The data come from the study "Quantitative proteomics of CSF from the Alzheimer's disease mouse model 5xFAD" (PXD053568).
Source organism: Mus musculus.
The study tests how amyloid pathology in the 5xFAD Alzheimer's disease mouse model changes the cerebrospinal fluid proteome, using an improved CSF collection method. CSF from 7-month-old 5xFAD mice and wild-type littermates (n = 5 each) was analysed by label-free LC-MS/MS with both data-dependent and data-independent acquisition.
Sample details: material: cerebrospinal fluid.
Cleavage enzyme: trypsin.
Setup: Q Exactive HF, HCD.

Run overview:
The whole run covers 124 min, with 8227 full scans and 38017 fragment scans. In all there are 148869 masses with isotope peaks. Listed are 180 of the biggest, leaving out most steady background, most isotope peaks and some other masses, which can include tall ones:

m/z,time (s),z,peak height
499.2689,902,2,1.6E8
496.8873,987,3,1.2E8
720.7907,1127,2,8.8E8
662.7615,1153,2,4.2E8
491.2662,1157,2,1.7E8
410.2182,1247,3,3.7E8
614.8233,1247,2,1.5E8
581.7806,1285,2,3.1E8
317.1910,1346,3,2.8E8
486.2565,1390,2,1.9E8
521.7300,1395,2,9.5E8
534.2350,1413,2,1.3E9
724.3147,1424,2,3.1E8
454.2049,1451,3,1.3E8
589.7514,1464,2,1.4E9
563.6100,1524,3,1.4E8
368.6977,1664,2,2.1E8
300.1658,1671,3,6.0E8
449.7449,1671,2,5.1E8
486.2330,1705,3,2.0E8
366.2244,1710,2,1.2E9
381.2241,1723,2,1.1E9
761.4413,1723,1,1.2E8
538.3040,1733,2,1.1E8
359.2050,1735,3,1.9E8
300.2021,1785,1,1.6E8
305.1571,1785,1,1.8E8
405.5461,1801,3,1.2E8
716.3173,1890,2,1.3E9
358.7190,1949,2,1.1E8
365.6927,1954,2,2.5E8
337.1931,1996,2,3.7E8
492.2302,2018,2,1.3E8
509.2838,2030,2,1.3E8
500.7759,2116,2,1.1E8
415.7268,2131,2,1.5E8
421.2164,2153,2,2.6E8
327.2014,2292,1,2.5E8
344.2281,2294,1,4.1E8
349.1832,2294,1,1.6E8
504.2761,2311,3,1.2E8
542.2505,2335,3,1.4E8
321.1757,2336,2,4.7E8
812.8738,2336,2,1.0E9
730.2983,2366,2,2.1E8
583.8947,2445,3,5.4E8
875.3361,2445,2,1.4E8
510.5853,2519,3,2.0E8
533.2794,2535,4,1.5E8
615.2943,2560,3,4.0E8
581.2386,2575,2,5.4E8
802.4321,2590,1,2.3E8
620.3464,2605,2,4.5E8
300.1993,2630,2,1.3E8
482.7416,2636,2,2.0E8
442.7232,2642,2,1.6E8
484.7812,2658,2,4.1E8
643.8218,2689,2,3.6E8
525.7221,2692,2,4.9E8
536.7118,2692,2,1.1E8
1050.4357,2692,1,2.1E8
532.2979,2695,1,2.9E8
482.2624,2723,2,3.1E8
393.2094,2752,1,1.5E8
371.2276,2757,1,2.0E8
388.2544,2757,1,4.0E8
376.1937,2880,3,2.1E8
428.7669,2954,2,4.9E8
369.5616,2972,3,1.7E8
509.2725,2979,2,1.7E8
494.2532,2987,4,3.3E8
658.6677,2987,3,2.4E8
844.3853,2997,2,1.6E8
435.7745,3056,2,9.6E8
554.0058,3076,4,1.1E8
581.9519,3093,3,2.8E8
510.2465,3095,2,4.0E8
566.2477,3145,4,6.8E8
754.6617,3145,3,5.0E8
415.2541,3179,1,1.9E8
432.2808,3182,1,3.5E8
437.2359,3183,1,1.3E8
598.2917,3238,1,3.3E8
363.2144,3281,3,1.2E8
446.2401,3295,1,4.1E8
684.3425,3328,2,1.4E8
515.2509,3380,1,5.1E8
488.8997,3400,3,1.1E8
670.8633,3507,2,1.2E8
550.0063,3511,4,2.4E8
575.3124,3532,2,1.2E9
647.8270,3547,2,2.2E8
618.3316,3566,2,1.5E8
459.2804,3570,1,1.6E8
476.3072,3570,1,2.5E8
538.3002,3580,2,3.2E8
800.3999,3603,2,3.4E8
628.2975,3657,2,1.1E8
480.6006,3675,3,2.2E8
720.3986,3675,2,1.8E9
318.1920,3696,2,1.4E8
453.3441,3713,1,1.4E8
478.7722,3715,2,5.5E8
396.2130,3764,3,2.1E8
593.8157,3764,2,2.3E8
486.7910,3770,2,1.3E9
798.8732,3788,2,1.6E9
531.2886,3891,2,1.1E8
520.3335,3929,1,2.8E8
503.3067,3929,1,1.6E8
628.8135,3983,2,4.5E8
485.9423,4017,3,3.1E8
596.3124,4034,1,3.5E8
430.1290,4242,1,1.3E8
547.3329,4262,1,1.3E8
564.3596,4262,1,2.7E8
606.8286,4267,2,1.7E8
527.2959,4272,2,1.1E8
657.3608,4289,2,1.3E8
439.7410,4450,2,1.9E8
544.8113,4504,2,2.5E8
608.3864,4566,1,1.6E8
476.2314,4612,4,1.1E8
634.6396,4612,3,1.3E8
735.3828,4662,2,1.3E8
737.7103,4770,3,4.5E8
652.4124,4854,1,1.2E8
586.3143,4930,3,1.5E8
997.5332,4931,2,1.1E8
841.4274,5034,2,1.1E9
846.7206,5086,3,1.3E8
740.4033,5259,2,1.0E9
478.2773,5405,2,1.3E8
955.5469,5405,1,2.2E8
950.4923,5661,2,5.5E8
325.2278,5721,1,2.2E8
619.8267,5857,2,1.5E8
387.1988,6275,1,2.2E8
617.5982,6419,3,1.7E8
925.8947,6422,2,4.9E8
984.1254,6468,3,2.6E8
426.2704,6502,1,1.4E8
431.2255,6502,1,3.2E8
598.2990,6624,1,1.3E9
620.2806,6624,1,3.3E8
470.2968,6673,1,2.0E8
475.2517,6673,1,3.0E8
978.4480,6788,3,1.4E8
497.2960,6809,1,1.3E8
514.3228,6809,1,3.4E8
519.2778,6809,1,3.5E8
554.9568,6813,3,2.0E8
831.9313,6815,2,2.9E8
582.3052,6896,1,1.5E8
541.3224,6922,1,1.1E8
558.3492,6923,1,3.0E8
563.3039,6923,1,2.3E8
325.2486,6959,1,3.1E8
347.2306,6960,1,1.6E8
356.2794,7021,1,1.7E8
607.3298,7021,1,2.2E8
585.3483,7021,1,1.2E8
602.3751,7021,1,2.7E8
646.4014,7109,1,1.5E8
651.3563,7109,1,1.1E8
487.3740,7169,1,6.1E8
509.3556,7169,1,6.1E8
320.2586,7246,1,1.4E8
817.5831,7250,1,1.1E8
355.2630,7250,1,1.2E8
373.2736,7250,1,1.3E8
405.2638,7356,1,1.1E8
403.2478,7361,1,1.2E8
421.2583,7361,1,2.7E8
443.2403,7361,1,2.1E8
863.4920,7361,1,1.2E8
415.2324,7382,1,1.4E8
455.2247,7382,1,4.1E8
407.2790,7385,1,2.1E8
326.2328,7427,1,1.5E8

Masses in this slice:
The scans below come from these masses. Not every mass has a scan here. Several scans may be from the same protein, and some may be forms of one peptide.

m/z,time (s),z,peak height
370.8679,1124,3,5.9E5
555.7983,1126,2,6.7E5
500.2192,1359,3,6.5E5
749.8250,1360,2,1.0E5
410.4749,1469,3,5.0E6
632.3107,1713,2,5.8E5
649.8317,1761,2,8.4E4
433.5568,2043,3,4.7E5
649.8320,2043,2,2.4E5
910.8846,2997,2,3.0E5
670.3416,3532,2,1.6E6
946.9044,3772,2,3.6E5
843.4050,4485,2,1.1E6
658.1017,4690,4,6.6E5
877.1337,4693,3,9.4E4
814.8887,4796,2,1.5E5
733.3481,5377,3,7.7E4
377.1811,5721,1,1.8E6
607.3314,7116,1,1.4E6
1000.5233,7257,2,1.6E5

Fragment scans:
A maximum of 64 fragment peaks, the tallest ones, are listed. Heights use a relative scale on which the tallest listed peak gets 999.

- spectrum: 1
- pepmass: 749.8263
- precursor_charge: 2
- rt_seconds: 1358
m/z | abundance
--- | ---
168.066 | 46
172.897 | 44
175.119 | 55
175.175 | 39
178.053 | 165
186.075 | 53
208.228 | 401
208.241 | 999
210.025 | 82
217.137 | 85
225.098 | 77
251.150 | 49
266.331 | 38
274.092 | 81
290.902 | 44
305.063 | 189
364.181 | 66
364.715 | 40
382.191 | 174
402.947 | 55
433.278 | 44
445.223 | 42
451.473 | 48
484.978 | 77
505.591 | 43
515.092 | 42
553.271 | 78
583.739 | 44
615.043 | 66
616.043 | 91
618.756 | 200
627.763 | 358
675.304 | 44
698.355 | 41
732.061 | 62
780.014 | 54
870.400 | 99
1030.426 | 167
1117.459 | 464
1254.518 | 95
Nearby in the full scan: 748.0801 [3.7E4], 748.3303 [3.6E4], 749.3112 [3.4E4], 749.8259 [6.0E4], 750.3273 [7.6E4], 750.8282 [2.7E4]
Matched peaks: y1 +R at 175.12; y5 at 553.27; y8 +TSE at 870.40; y9 +C(+57.02) at 1030.43; y10 +S at 1117.46; y11 +H at 1254.52; y11^2 at 627.76; b3 +MLH at 382.19; y11-H2O^2 at 618.76; y12-H2O^2 at 675.30; b3-H2O at 364.18; a2 at 217.14
Match: MLHSC(+57.02)TSEGSAYR
Posterior probability: 99%
Not ruled out: none close

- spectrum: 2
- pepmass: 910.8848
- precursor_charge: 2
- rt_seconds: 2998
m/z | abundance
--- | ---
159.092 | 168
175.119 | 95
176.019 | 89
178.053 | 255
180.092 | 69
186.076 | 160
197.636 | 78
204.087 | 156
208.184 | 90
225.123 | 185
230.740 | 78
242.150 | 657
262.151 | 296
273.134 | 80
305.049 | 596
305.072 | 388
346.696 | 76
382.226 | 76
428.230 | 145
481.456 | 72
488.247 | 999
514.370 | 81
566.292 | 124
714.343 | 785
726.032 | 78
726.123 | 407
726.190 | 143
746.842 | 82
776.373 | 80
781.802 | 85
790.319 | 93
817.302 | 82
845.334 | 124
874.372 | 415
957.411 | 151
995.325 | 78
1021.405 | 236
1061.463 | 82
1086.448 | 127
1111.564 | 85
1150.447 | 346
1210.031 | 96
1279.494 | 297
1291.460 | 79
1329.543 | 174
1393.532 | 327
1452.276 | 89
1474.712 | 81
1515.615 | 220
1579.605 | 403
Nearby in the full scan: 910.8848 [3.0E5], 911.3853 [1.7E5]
Matched peaks: y1 +R at 175.12; y2 +S at 262.15; y4 +PE at 488.25; y6 +PE at 714.34; y7 +C(+57.02) at 874.37; y8 +M(+15.99) at 1021.41; y9 +E at 1150.45; y10 +E at 1279.49; y11 +N at 1393.53; y12 +W at 1579.61; b2 +IQ at 242.15; b3 +W at 428.23; y8-CH4SO at 957.41; y9-CH4SO at 1086.45; y11-CH4SO at 1329.54; y12-CH4SO at 1515.62; y12-NH3^2 at 781.80; y13-H2O^2 at 845.33; b2-NH3 at 225.12; Imm-W at 159.09
Match: IQWNEEM(+15.99)C(+57.02)PEPESR
Posterior probability: 99%
Not ruled out: none close

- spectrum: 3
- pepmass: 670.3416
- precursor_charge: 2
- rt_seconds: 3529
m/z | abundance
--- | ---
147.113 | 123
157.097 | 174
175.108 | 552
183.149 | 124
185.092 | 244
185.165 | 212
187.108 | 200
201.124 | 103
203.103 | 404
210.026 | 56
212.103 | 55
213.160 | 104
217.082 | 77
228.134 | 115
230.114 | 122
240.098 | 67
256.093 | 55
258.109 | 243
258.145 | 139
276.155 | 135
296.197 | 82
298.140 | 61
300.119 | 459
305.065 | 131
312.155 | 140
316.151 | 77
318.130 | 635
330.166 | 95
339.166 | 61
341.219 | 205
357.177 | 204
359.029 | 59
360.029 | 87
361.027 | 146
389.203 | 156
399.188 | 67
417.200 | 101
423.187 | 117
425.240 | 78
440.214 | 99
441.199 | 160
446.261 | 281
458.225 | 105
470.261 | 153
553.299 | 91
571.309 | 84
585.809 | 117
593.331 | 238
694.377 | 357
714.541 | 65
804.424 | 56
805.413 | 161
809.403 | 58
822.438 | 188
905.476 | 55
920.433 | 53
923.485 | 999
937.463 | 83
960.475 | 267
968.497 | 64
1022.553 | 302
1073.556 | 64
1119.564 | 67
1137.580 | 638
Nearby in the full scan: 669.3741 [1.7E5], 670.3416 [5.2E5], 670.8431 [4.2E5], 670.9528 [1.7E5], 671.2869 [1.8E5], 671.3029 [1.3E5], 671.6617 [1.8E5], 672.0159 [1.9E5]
Matched peaks: y1 +K at 147.11; y2 +E at 276.16; y4 +GI at 446.26; y5 +F at 593.33; y6 +T at 694.38; y7 +Q at 822.44; y8 +T at 923.49; y9 +V at 1022.55; y10 +D at 1137.58; b2 +TT at 203.10; b3 +D at 318.13; b4 +V at 417.20; y2-H2O at 258.15; y7-H2O at 804.42; y7-NH3 at 805.41; y8-H2O at 905.48; y10-H2O at 1119.56; b2-H2O at 185.09; b3-H2O at 300.12; b4-H2O at 399.19; a2 at 175.11; a4 at 389.20; VT internal at 201.12; TQ-H2O internal at 212.10; TD internal at 217.08; TQ internal at 230.11; TDV-H2O internal at 298.14; TDV internal at 316.15
Match: TTDVTQTFGIEK
Posterior probability: 99%
Not ruled out: none close

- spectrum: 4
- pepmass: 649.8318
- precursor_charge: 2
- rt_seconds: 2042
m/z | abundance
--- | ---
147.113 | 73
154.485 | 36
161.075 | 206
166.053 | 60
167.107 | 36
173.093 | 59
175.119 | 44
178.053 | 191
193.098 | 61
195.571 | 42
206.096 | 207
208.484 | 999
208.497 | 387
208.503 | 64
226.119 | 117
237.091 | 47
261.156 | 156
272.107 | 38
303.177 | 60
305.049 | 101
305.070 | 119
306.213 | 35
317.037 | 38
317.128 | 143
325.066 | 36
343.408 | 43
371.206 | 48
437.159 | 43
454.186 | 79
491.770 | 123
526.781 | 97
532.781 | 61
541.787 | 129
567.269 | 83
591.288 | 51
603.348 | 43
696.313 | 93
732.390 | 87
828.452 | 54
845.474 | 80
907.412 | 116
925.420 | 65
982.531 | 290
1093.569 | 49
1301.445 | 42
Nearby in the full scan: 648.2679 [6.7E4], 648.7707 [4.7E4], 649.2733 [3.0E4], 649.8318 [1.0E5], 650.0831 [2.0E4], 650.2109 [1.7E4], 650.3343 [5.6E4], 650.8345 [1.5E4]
Matched peaks: y1 +K at 147.11; y2 +N at 261.16; y5 +QTL at 603.35; y6 +E at 732.39; y7 +L at 845.47; y8 +H at 982.53; y8^2 at 491.77; b2 +(+57.02)-MQ at 317.13; b3 +H at 454.19; b4 +L at 567.27; b5 +E at 696.31; b7 +QT at 925.42; y7-NH3 at 828.45; y9-NH3 at 1093.57; b3-NH3 at 437.16; b7-H2O at 907.41; a1 at 161.08
Match: (+57.02)-MQHLEQTLNK
Posterior probability: 70%
Not ruled out: other, probability 30%

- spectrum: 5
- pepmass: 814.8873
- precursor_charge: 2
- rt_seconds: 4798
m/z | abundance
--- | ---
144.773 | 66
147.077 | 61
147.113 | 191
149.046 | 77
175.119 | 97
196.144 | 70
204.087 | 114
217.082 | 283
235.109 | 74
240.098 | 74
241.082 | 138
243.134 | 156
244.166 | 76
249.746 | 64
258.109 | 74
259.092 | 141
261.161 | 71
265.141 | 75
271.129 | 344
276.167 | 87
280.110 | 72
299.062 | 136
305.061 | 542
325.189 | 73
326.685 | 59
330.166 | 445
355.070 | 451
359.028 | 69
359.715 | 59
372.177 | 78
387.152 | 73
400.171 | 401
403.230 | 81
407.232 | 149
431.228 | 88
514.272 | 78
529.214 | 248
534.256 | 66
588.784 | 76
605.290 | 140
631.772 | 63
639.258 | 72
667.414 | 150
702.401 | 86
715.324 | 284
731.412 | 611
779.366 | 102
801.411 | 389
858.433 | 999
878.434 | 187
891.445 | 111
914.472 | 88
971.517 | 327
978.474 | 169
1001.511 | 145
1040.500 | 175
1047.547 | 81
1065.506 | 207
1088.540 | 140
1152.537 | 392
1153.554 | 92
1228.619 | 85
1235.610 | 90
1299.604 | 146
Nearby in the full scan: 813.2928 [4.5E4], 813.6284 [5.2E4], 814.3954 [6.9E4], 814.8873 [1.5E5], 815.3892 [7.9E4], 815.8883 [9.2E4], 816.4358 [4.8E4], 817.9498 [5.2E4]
Matched peaks: y1 +K at 147.11; y3 +M(+15.99)L at 407.23; y7 at 731.41; y8 +C(+57.02) at 891.45; y9 +S at 978.47; y10 +S at 1065.51; y11 +S at 1152.54; y12 +F at 1299.60; b2 +TD at 217.08; b3 +L at 330.17; y7-CH4SO at 667.41; y9-CH4SO at 914.47; y10-CH4SO at 1001.51; y11-CH4SO at 1088.54; y12-CH4SO at 1235.61; PGGI internal at 325.19
Match: TDLFSSSC(+57.02)PGGIM(+15.99)LK
Posterior probability: 99%
Not ruled out: none close

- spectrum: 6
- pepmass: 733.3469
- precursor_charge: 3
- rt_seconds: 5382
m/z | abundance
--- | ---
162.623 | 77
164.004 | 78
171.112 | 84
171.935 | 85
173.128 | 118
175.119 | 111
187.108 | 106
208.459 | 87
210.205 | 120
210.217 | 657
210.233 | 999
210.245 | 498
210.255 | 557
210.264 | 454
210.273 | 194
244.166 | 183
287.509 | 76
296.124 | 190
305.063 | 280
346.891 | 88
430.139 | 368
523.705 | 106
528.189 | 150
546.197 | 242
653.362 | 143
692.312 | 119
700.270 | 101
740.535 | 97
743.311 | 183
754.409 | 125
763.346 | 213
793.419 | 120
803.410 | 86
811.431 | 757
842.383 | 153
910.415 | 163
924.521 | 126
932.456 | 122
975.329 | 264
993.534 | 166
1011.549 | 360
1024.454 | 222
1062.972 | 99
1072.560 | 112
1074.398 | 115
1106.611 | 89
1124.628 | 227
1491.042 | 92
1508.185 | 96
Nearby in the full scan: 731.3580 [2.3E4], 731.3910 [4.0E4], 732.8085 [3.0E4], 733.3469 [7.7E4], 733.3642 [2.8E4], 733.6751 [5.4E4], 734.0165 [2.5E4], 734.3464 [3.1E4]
Matched peaks: y1 +R at 175.12; y5 at 653.36; y6 +T at 754.41; y7 +G at 811.43; y8 +L at 924.52; y9 +S at 1011.55; y10 +L at 1124.63; b4 at 546.20; b6 +PG at 700.27; b8 +C(+57.02)D at 975.33; b9 +V at 1074.40; y7-H2O at 793.42; y9-H2O at 993.53; y10-H2O at 1106.61; b4-H2O at 528.19; PGC(+57.02)D internal at 430.14
Match: QQEC(+57.02)PGC(+57.02)DVLSLGTYTTIR
Posterior probability: 99%
Not ruled out: none close

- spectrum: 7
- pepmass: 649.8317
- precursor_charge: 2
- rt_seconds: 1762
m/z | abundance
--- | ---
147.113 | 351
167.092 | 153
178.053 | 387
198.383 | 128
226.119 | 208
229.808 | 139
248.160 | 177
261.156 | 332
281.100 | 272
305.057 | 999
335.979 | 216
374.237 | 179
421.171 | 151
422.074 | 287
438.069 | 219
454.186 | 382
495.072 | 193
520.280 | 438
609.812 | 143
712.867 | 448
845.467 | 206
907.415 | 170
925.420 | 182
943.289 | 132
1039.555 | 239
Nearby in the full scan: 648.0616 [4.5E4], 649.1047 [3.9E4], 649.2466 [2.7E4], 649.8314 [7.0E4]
Matched peaks: y1 +K at 147.11; y2 +N at 261.16; y3 +L at 374.24; y7 at 845.47; y8 +H(+57.02) at 1039.56; y8^2 at 520.28; b3 +MQH(+57.02) at 454.19; b7 at 925.42; b7-H2O at 907.42
Match: MQH(+57.02)LEQTLNK
Posterior probability: 75%
Not ruled out: other, probability 25%

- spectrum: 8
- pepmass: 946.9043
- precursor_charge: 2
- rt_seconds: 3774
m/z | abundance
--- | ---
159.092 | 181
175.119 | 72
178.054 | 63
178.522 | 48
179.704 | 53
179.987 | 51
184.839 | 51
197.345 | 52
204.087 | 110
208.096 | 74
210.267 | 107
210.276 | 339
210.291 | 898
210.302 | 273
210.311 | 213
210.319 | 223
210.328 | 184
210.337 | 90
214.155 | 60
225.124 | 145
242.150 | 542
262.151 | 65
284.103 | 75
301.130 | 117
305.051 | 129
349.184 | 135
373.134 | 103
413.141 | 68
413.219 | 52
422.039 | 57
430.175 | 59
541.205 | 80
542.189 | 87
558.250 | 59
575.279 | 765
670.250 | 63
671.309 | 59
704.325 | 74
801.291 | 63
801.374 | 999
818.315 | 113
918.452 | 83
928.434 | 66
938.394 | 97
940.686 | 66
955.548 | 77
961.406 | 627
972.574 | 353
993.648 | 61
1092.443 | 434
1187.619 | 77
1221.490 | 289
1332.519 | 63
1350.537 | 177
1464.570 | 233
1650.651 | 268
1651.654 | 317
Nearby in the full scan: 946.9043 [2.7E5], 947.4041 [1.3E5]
Matched peaks: y1 +R at 175.12; y2 +S at 262.15; y3 +S at 349.18; y5 +PE at 575.28; y6 +E at 704.33; y7 +P at 801.37; y8 +C(+57.02) at 961.41; y9 +M at 1092.44; y10 +E at 1221.49; y11 +E at 1350.54; y12 +N at 1464.57; y13 +W at 1650.65; b2 +IQ at 242.15; b5 +WNE at 671.31; y5-NH3 at 558.25; y11-H2O at 1332.52; b2-NH3 at 225.12; a2 at 214.16; WN internal at 301.13; NEE internal at 373.13; WNE internal at 430.18; Imm-W at 159.09; y13+i at 1651.65
Match: IQWNEEMC(+57.02)PEPESSR with an M+1 precursor
Posterior probability: 99%
Not ruled out: none close

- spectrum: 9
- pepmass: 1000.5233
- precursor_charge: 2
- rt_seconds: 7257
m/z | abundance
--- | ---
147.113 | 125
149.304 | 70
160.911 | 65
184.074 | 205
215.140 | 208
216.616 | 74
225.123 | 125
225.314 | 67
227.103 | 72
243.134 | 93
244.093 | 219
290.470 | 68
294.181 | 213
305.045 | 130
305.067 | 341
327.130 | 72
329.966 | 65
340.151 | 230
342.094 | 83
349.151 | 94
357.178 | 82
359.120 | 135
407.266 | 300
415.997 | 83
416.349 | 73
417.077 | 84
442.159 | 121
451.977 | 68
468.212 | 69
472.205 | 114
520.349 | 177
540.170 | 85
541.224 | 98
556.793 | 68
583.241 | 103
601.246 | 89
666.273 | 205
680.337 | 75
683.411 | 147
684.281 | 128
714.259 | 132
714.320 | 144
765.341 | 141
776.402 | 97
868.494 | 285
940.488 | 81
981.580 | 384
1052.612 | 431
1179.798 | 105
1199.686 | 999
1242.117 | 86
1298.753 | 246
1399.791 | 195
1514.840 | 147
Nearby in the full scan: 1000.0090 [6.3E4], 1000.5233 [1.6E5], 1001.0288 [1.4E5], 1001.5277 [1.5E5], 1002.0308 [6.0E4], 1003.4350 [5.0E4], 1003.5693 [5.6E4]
Matched peaks: y1 +K at 147.11; y2 +F at 294.18; y3 +L at 407.27; y4 +I at 520.35; y5 +Y at 683.41; y7 +AN at 868.49; y8 +L at 981.58; y9 +A at 1052.61; y10 +F at 1199.69; y11 +V at 1298.75; y12 +T at 1399.79; b2 +EL at 243.13; b5 +DQD at 601.25; b2-H2O at 225.12; b3-H2O at 340.15; b4-H2O at 468.21; b5-H2O at 583.24; b6-H2O at 684.28; a2 at 215.14; DQ internal at 244.09; ANY internal at 349.15; LDQ internal at 357.18; DQD internal at 359.12; LDQD internal at 472.21
Match: ELDQDTVFALANYILFK
Posterior probability: 99%
Not ruled out: none close

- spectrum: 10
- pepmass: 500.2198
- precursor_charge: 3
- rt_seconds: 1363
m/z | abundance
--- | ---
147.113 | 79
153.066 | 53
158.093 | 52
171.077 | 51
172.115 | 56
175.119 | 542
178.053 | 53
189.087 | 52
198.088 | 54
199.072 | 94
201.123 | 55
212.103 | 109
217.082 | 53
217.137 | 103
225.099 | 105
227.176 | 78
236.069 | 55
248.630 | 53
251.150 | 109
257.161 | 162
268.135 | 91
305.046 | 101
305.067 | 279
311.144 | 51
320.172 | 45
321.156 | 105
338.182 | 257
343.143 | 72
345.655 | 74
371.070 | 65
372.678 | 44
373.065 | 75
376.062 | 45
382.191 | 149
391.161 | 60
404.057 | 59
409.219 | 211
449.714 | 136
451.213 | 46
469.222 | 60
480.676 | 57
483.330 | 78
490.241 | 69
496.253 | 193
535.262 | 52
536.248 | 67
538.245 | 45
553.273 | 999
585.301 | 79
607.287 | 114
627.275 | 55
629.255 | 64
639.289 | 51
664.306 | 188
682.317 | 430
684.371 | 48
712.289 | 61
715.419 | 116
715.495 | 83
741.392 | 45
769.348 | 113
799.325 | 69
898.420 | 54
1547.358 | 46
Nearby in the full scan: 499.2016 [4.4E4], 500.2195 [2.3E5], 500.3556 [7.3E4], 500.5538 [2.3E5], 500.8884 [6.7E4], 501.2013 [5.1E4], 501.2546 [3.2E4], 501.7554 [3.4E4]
The same neutral mass as scan 1, in a different charge state and at about the same time. The peaks in common include that scan's b3, y1 and y5.
Matched peaks: y1 +R at 175.12; y2 +Y at 338.18; y3 +A at 409.22; y4 +S at 496.25; y4^2 at 248.63; y5 +G at 553.27; y6 +E at 682.32; y7 +S at 769.35; b3 +MLH at 382.19; b4 +S at 469.22; b5 +C(+57.02) at 629.26; y1-NH3 at 158.09; y2-H2O at 320.17; y2-NH3 at 321.16; y5-H2O at 535.26; y5-NH3 at 536.25; y5-H2O^2 at 268.14; y6-H2O at 664.31; b4-H2O at 451.21; b6-H2O at 712.29; b7-H2O at 799.33; a2 at 217.14; TS-H2O internal at 171.08; TS internal at 189.09; SE-H2O internal at 199.07; SE internal at 217.08; HS internal at 225.10; LH internal at 251.15
Match: MLHSC(+57.02)TSEGSAYR
Posterior probability: 99%
Not ruled out: none close

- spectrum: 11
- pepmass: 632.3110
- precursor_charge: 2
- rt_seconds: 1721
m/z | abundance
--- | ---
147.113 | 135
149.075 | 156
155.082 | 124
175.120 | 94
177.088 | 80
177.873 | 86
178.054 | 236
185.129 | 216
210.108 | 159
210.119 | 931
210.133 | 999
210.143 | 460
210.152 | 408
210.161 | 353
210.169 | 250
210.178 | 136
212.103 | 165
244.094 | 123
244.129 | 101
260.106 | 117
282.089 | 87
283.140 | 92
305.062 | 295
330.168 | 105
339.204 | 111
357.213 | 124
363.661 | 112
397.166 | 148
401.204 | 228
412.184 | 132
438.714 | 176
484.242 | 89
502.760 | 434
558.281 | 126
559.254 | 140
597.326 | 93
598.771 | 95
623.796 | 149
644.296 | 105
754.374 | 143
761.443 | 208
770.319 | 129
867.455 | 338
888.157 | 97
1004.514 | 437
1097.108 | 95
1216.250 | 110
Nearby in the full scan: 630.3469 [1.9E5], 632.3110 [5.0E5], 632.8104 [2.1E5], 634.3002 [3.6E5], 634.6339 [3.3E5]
Matched peaks: y1 +K at 147.11; y6 at 754.37; y7 +L at 867.46; y8 +H at 1004.51; y8^2 at 502.76; b2 +MQ at 260.11; b3 +H at 397.17; b9^2 at 559.25; y2-NH3 at 244.13; y3-NH3 at 357.21; y9-NH3^2 at 558.28; p-NH3^2 at 623.80
Match: MQHLEQTLNK + a sodium ion in place of a proton (+21.982 Da) (site open)
Posterior probability: 40%
Not ruled out: other, probability 60%

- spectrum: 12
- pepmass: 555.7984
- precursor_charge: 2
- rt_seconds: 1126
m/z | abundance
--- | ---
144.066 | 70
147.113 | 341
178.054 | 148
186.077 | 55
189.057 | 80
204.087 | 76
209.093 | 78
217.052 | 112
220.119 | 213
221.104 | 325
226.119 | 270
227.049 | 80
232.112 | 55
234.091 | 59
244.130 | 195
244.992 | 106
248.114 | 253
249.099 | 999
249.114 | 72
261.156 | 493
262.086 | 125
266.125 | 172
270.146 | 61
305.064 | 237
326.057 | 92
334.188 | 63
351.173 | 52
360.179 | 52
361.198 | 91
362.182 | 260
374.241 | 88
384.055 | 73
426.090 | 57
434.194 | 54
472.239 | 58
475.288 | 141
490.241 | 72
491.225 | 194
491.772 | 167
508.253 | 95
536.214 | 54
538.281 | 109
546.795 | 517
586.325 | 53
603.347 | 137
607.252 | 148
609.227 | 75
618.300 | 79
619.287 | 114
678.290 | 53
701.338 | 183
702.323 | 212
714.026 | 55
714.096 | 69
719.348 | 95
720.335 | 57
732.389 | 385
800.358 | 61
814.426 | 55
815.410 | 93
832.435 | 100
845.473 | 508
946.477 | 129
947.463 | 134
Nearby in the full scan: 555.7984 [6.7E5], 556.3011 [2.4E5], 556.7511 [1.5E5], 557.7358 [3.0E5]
Matched peaks: y1 +K at 147.11; y2 +N at 261.16; y3 +L at 374.24; y4 +T at 475.29; y5 +Q at 603.35; y6 +E at 732.39; y7 +L at 845.47; y8^2 +H at 491.77; b2 +QH at 266.13; b4 +LE at 508.25; y2-NH3 at 244.13; y5-NH3 at 586.33; b2-H2O at 248.11; b2-NH3 at 249.10; b3-H2O at 361.20; b3-NH3 at 362.18; b4-H2O at 490.24; b4-NH3 at 491.23; b5-H2O at 618.30; b5-NH3 at 619.29; b6-H2O at 719.35; b6-NH3 at 720.34; b6-H2O^2 at 360.18; b7-H2O at 832.44; b8-H2O at 946.48; b8-NH3 at 947.46; p-H2O^2 at 546.80; LEQT internal at 472.24
Match: QHLEQTLNK
Posterior probability: 99%
Not ruled out: none close

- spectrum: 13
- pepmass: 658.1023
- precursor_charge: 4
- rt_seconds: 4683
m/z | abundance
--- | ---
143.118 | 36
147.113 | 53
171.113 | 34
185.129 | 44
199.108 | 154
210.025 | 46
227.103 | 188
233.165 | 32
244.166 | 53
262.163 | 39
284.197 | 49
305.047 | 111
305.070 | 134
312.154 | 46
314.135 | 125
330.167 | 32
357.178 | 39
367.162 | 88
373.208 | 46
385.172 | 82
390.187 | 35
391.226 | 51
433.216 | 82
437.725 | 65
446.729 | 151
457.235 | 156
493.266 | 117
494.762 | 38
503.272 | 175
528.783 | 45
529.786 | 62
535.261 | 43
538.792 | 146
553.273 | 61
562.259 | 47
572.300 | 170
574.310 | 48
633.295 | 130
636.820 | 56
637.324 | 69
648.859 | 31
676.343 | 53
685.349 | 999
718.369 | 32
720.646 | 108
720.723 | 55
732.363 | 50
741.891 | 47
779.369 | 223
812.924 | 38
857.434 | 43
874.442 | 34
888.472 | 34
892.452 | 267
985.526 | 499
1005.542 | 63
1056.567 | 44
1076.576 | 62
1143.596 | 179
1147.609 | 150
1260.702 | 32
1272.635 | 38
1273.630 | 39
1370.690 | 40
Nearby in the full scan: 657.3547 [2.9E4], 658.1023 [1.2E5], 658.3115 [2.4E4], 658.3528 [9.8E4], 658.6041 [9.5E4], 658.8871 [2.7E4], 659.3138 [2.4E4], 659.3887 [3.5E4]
Matched peaks: y1 +K at 147.11; y6 at 718.37; y8 +AV at 888.47; y9 +P at 985.53; y9^2 at 493.27; y10 +A at 1056.57; y10^2 at 528.78; y11 +S at 1143.60; y11^2 at 572.30; y12 +E at 1272.64; y12^2 at 636.82; y13^2 +P at 685.35; y13^3 at 457.24; y14^2 +L at 741.89; y16^2 +AA at 812.92; b5 at 553.27; b7 +PE at 779.37; b7^2 at 390.19; b8 +I at 892.45; b8^2 at 446.73; b9 +L at 1005.54; b9^2 at 503.27; b10 +A at 1076.58; b10^2 at 538.79; b11 +A at 1147.61; b11^2 at 574.31; b12 +L at 1260.70; y13-H2O^2 at 676.34; b5-H2O at 535.26; b6-NH3 at 633.30; b8-H2O at 874.44; b8-H2O^2 at 437.73; b9-NH3^2 at 494.76; b10-H2O^2 at 529.79; AV-CO internal at 143.12; AV internal at 171.11; LA internal at 185.13; TP internal at 199.11; PE internal at 227.10; PES internal at 314.14; PESA internal at 385.17; y12^2+i at 637.32; y12+i at 1273.63
Match: VHSQTPEILAALPESAPAVRPTC(+57.02)GK
Posterior probability: 99%
Not ruled out: none close

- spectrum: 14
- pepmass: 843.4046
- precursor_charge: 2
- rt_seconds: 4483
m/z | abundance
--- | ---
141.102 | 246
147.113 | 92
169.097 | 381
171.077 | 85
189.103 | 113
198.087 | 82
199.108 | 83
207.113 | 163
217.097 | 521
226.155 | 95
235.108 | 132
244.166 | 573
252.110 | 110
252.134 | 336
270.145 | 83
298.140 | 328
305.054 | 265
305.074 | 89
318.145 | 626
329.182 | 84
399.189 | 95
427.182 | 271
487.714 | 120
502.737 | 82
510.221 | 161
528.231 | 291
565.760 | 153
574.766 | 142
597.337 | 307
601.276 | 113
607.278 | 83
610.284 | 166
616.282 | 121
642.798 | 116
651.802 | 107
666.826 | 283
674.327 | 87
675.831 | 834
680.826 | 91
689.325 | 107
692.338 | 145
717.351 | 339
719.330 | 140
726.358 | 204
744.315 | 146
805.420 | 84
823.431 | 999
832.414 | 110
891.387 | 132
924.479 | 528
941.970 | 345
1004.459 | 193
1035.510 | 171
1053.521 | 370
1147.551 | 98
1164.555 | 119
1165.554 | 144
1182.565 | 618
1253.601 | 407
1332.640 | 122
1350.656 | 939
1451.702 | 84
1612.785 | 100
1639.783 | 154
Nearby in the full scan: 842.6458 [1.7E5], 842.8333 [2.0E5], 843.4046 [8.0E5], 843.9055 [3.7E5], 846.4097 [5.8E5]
Matched peaks: y6 at 597.34; y8 +PE at 823.43; y9 +T at 924.48; y10 +E at 1053.52; y11 +E at 1182.57; y12 +A at 1253.60; y13 +P at 1350.66; y13^2 at 675.83; y14 +T at 1451.70; y14^2 at 726.36; b2 +FS at 235.11; y4-H2O at 329.18; y8-H2O at 805.42; y10-H2O at 1035.51; y11-H2O at 1164.56; y13-H2O at 1332.64; y13-H2O^2 at 666.83; y14-H2O^2 at 717.35; b2-H2O at 217.10; b3-H2O at 318.15; b7-H2O at 744.32; a2 at 207.11; PA-CO internal at 141.10; PA internal at 169.10; TP internal at 199.11; TPA-H2O internal at 252.13; TPA internal at 270.15; PAE internal at 298.14; TPAE internal at 399.19; PAEE internal at 427.18; PAEET internal at 528.23; y11-H2O+i at 1165.55
Match: FSTPAEETPEHLGSAL
Posterior probability: 99%
Not ruled out: none close

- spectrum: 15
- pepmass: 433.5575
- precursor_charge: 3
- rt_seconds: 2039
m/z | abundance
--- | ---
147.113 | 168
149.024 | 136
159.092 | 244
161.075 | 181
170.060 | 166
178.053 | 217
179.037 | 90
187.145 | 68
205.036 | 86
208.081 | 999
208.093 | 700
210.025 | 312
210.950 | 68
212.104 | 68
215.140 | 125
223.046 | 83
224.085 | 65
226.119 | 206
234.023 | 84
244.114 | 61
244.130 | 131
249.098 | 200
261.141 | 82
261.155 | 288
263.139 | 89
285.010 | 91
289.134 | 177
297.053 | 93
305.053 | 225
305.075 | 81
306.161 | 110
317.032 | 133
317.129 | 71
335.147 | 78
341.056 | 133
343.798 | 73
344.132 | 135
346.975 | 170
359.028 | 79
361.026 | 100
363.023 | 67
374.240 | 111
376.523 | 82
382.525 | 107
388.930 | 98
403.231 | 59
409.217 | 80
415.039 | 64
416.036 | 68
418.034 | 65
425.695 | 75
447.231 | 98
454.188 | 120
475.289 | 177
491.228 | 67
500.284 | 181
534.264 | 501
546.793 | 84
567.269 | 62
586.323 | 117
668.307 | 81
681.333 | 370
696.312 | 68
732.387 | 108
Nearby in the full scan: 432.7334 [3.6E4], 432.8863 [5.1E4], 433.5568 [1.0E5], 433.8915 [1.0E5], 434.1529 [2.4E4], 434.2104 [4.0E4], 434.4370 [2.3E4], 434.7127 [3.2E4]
Compared with scan 12, the neutral mass is about 188.07 Da heavier. The peaks in common include that scan's y1, y2, y3, y4 and y6. Shifted by that mass: scan 12's b2 to 454.19 (b3 here), b4 to 696.31 (b5 here).
Matched peaks: y1 +K at 147.11; y2 +N at 261.16; y3 +L at 374.24; y4 +T at 475.29; y6 +EQ at 732.39; b2 +(+57.02)-MQ at 317.13; b3 +H at 454.19; b4 +L at 567.27; b5 +E at 696.31; y2-NH3 at 244.13; y5-NH3 at 586.32; y9-H2O^2 at 546.79; a1 at 161.08; a2 at 289.13
Match: (+57.02)-MQHLEQTLNK
Posterior probability: 60%
Not ruled out: MQH(+57.02)LEQTLNK, probability 10%; M(+57.02)QHLEQTLNK, probability 5%; other, probability 25%
The doubt is over which residue is modified.

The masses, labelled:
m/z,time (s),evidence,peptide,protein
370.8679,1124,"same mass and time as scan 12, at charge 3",QHLEQTLNK,Serpina1b (or a close relative)
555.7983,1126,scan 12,QHLEQTLNK,Serpina1b (or a close relative)
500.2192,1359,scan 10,MLHSC(+57.02)TSEGSAYR,Hgfac
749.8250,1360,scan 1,MLHSC(+57.02)TSEGSAYR,Hgfac
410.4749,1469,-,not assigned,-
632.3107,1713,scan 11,MQHLEQTLNK + a sodium ion in place of a proton (+21.982 Da) (site open) (only a guess),"Serpina1b (or a close relative), if the peptide is right"
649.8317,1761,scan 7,MQH(+57.02)LEQTLNK (uncertain),"Serpina1b (or a close relative), if the peptide is right"
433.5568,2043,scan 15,(+57.02)-MQHLEQTLNK (uncertain),"Serpina1b (or a close relative), if the peptide is right"
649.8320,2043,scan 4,(+57.02)-MQHLEQTLNK (uncertain),"Serpina1b (or a close relative), if the peptide is right"
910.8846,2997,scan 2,IQWNEEM(+15.99)C(+57.02)PEPESR,Shisa5
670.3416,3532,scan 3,TTDVTQTFGIEK,Hgfac
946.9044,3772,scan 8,IQWNEEMC(+57.02)PEPESSR with an M+1 precursor,a variant or close relative of Shisa5
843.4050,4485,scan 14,FSTPAEETPEHLGSAL,Shisa5
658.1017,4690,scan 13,VHSQTPEILAALPESAPAVRPTC(+57.02)GK,Hgfac
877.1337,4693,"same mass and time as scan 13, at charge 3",VHSQTPEILAALPESAPAVRPTC(+57.02)GK,Hgfac
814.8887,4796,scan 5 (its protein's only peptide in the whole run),TDLFSSSC(+57.02)PGGIM(+15.99)LK,Apom (rests on one peptide)
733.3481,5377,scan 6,QQEC(+57.02)PGC(+57.02)DVLSLGTYTTIR,Mgat2
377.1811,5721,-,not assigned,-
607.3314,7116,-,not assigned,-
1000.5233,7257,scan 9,ELDQDTVFALANYILFK,Serpina1b

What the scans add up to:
- Scans 1, 3, 10 and 13: 3 peptides of Hepatocyte growth factor activator serine protease (Hgfac, Q9R098). These scans cover residues 115-127, 370-394 and 468-479 of its 653 residues.
- Scans 2, 8 and 14: 3 peptides of Protein shisa-5 (Shisa5, Q9D7I0) or of its close relatives.
- Scans 9 and 12: 2 peptides of Alpha-1-antitrypsin 1-2 (Serpina1b, P22599). These scans cover residues 193-209 and 279-287 of its 413 residues. 1 of the peptides could also come from a close relative. Scans 4, 7, 11 and 15 may belong here too.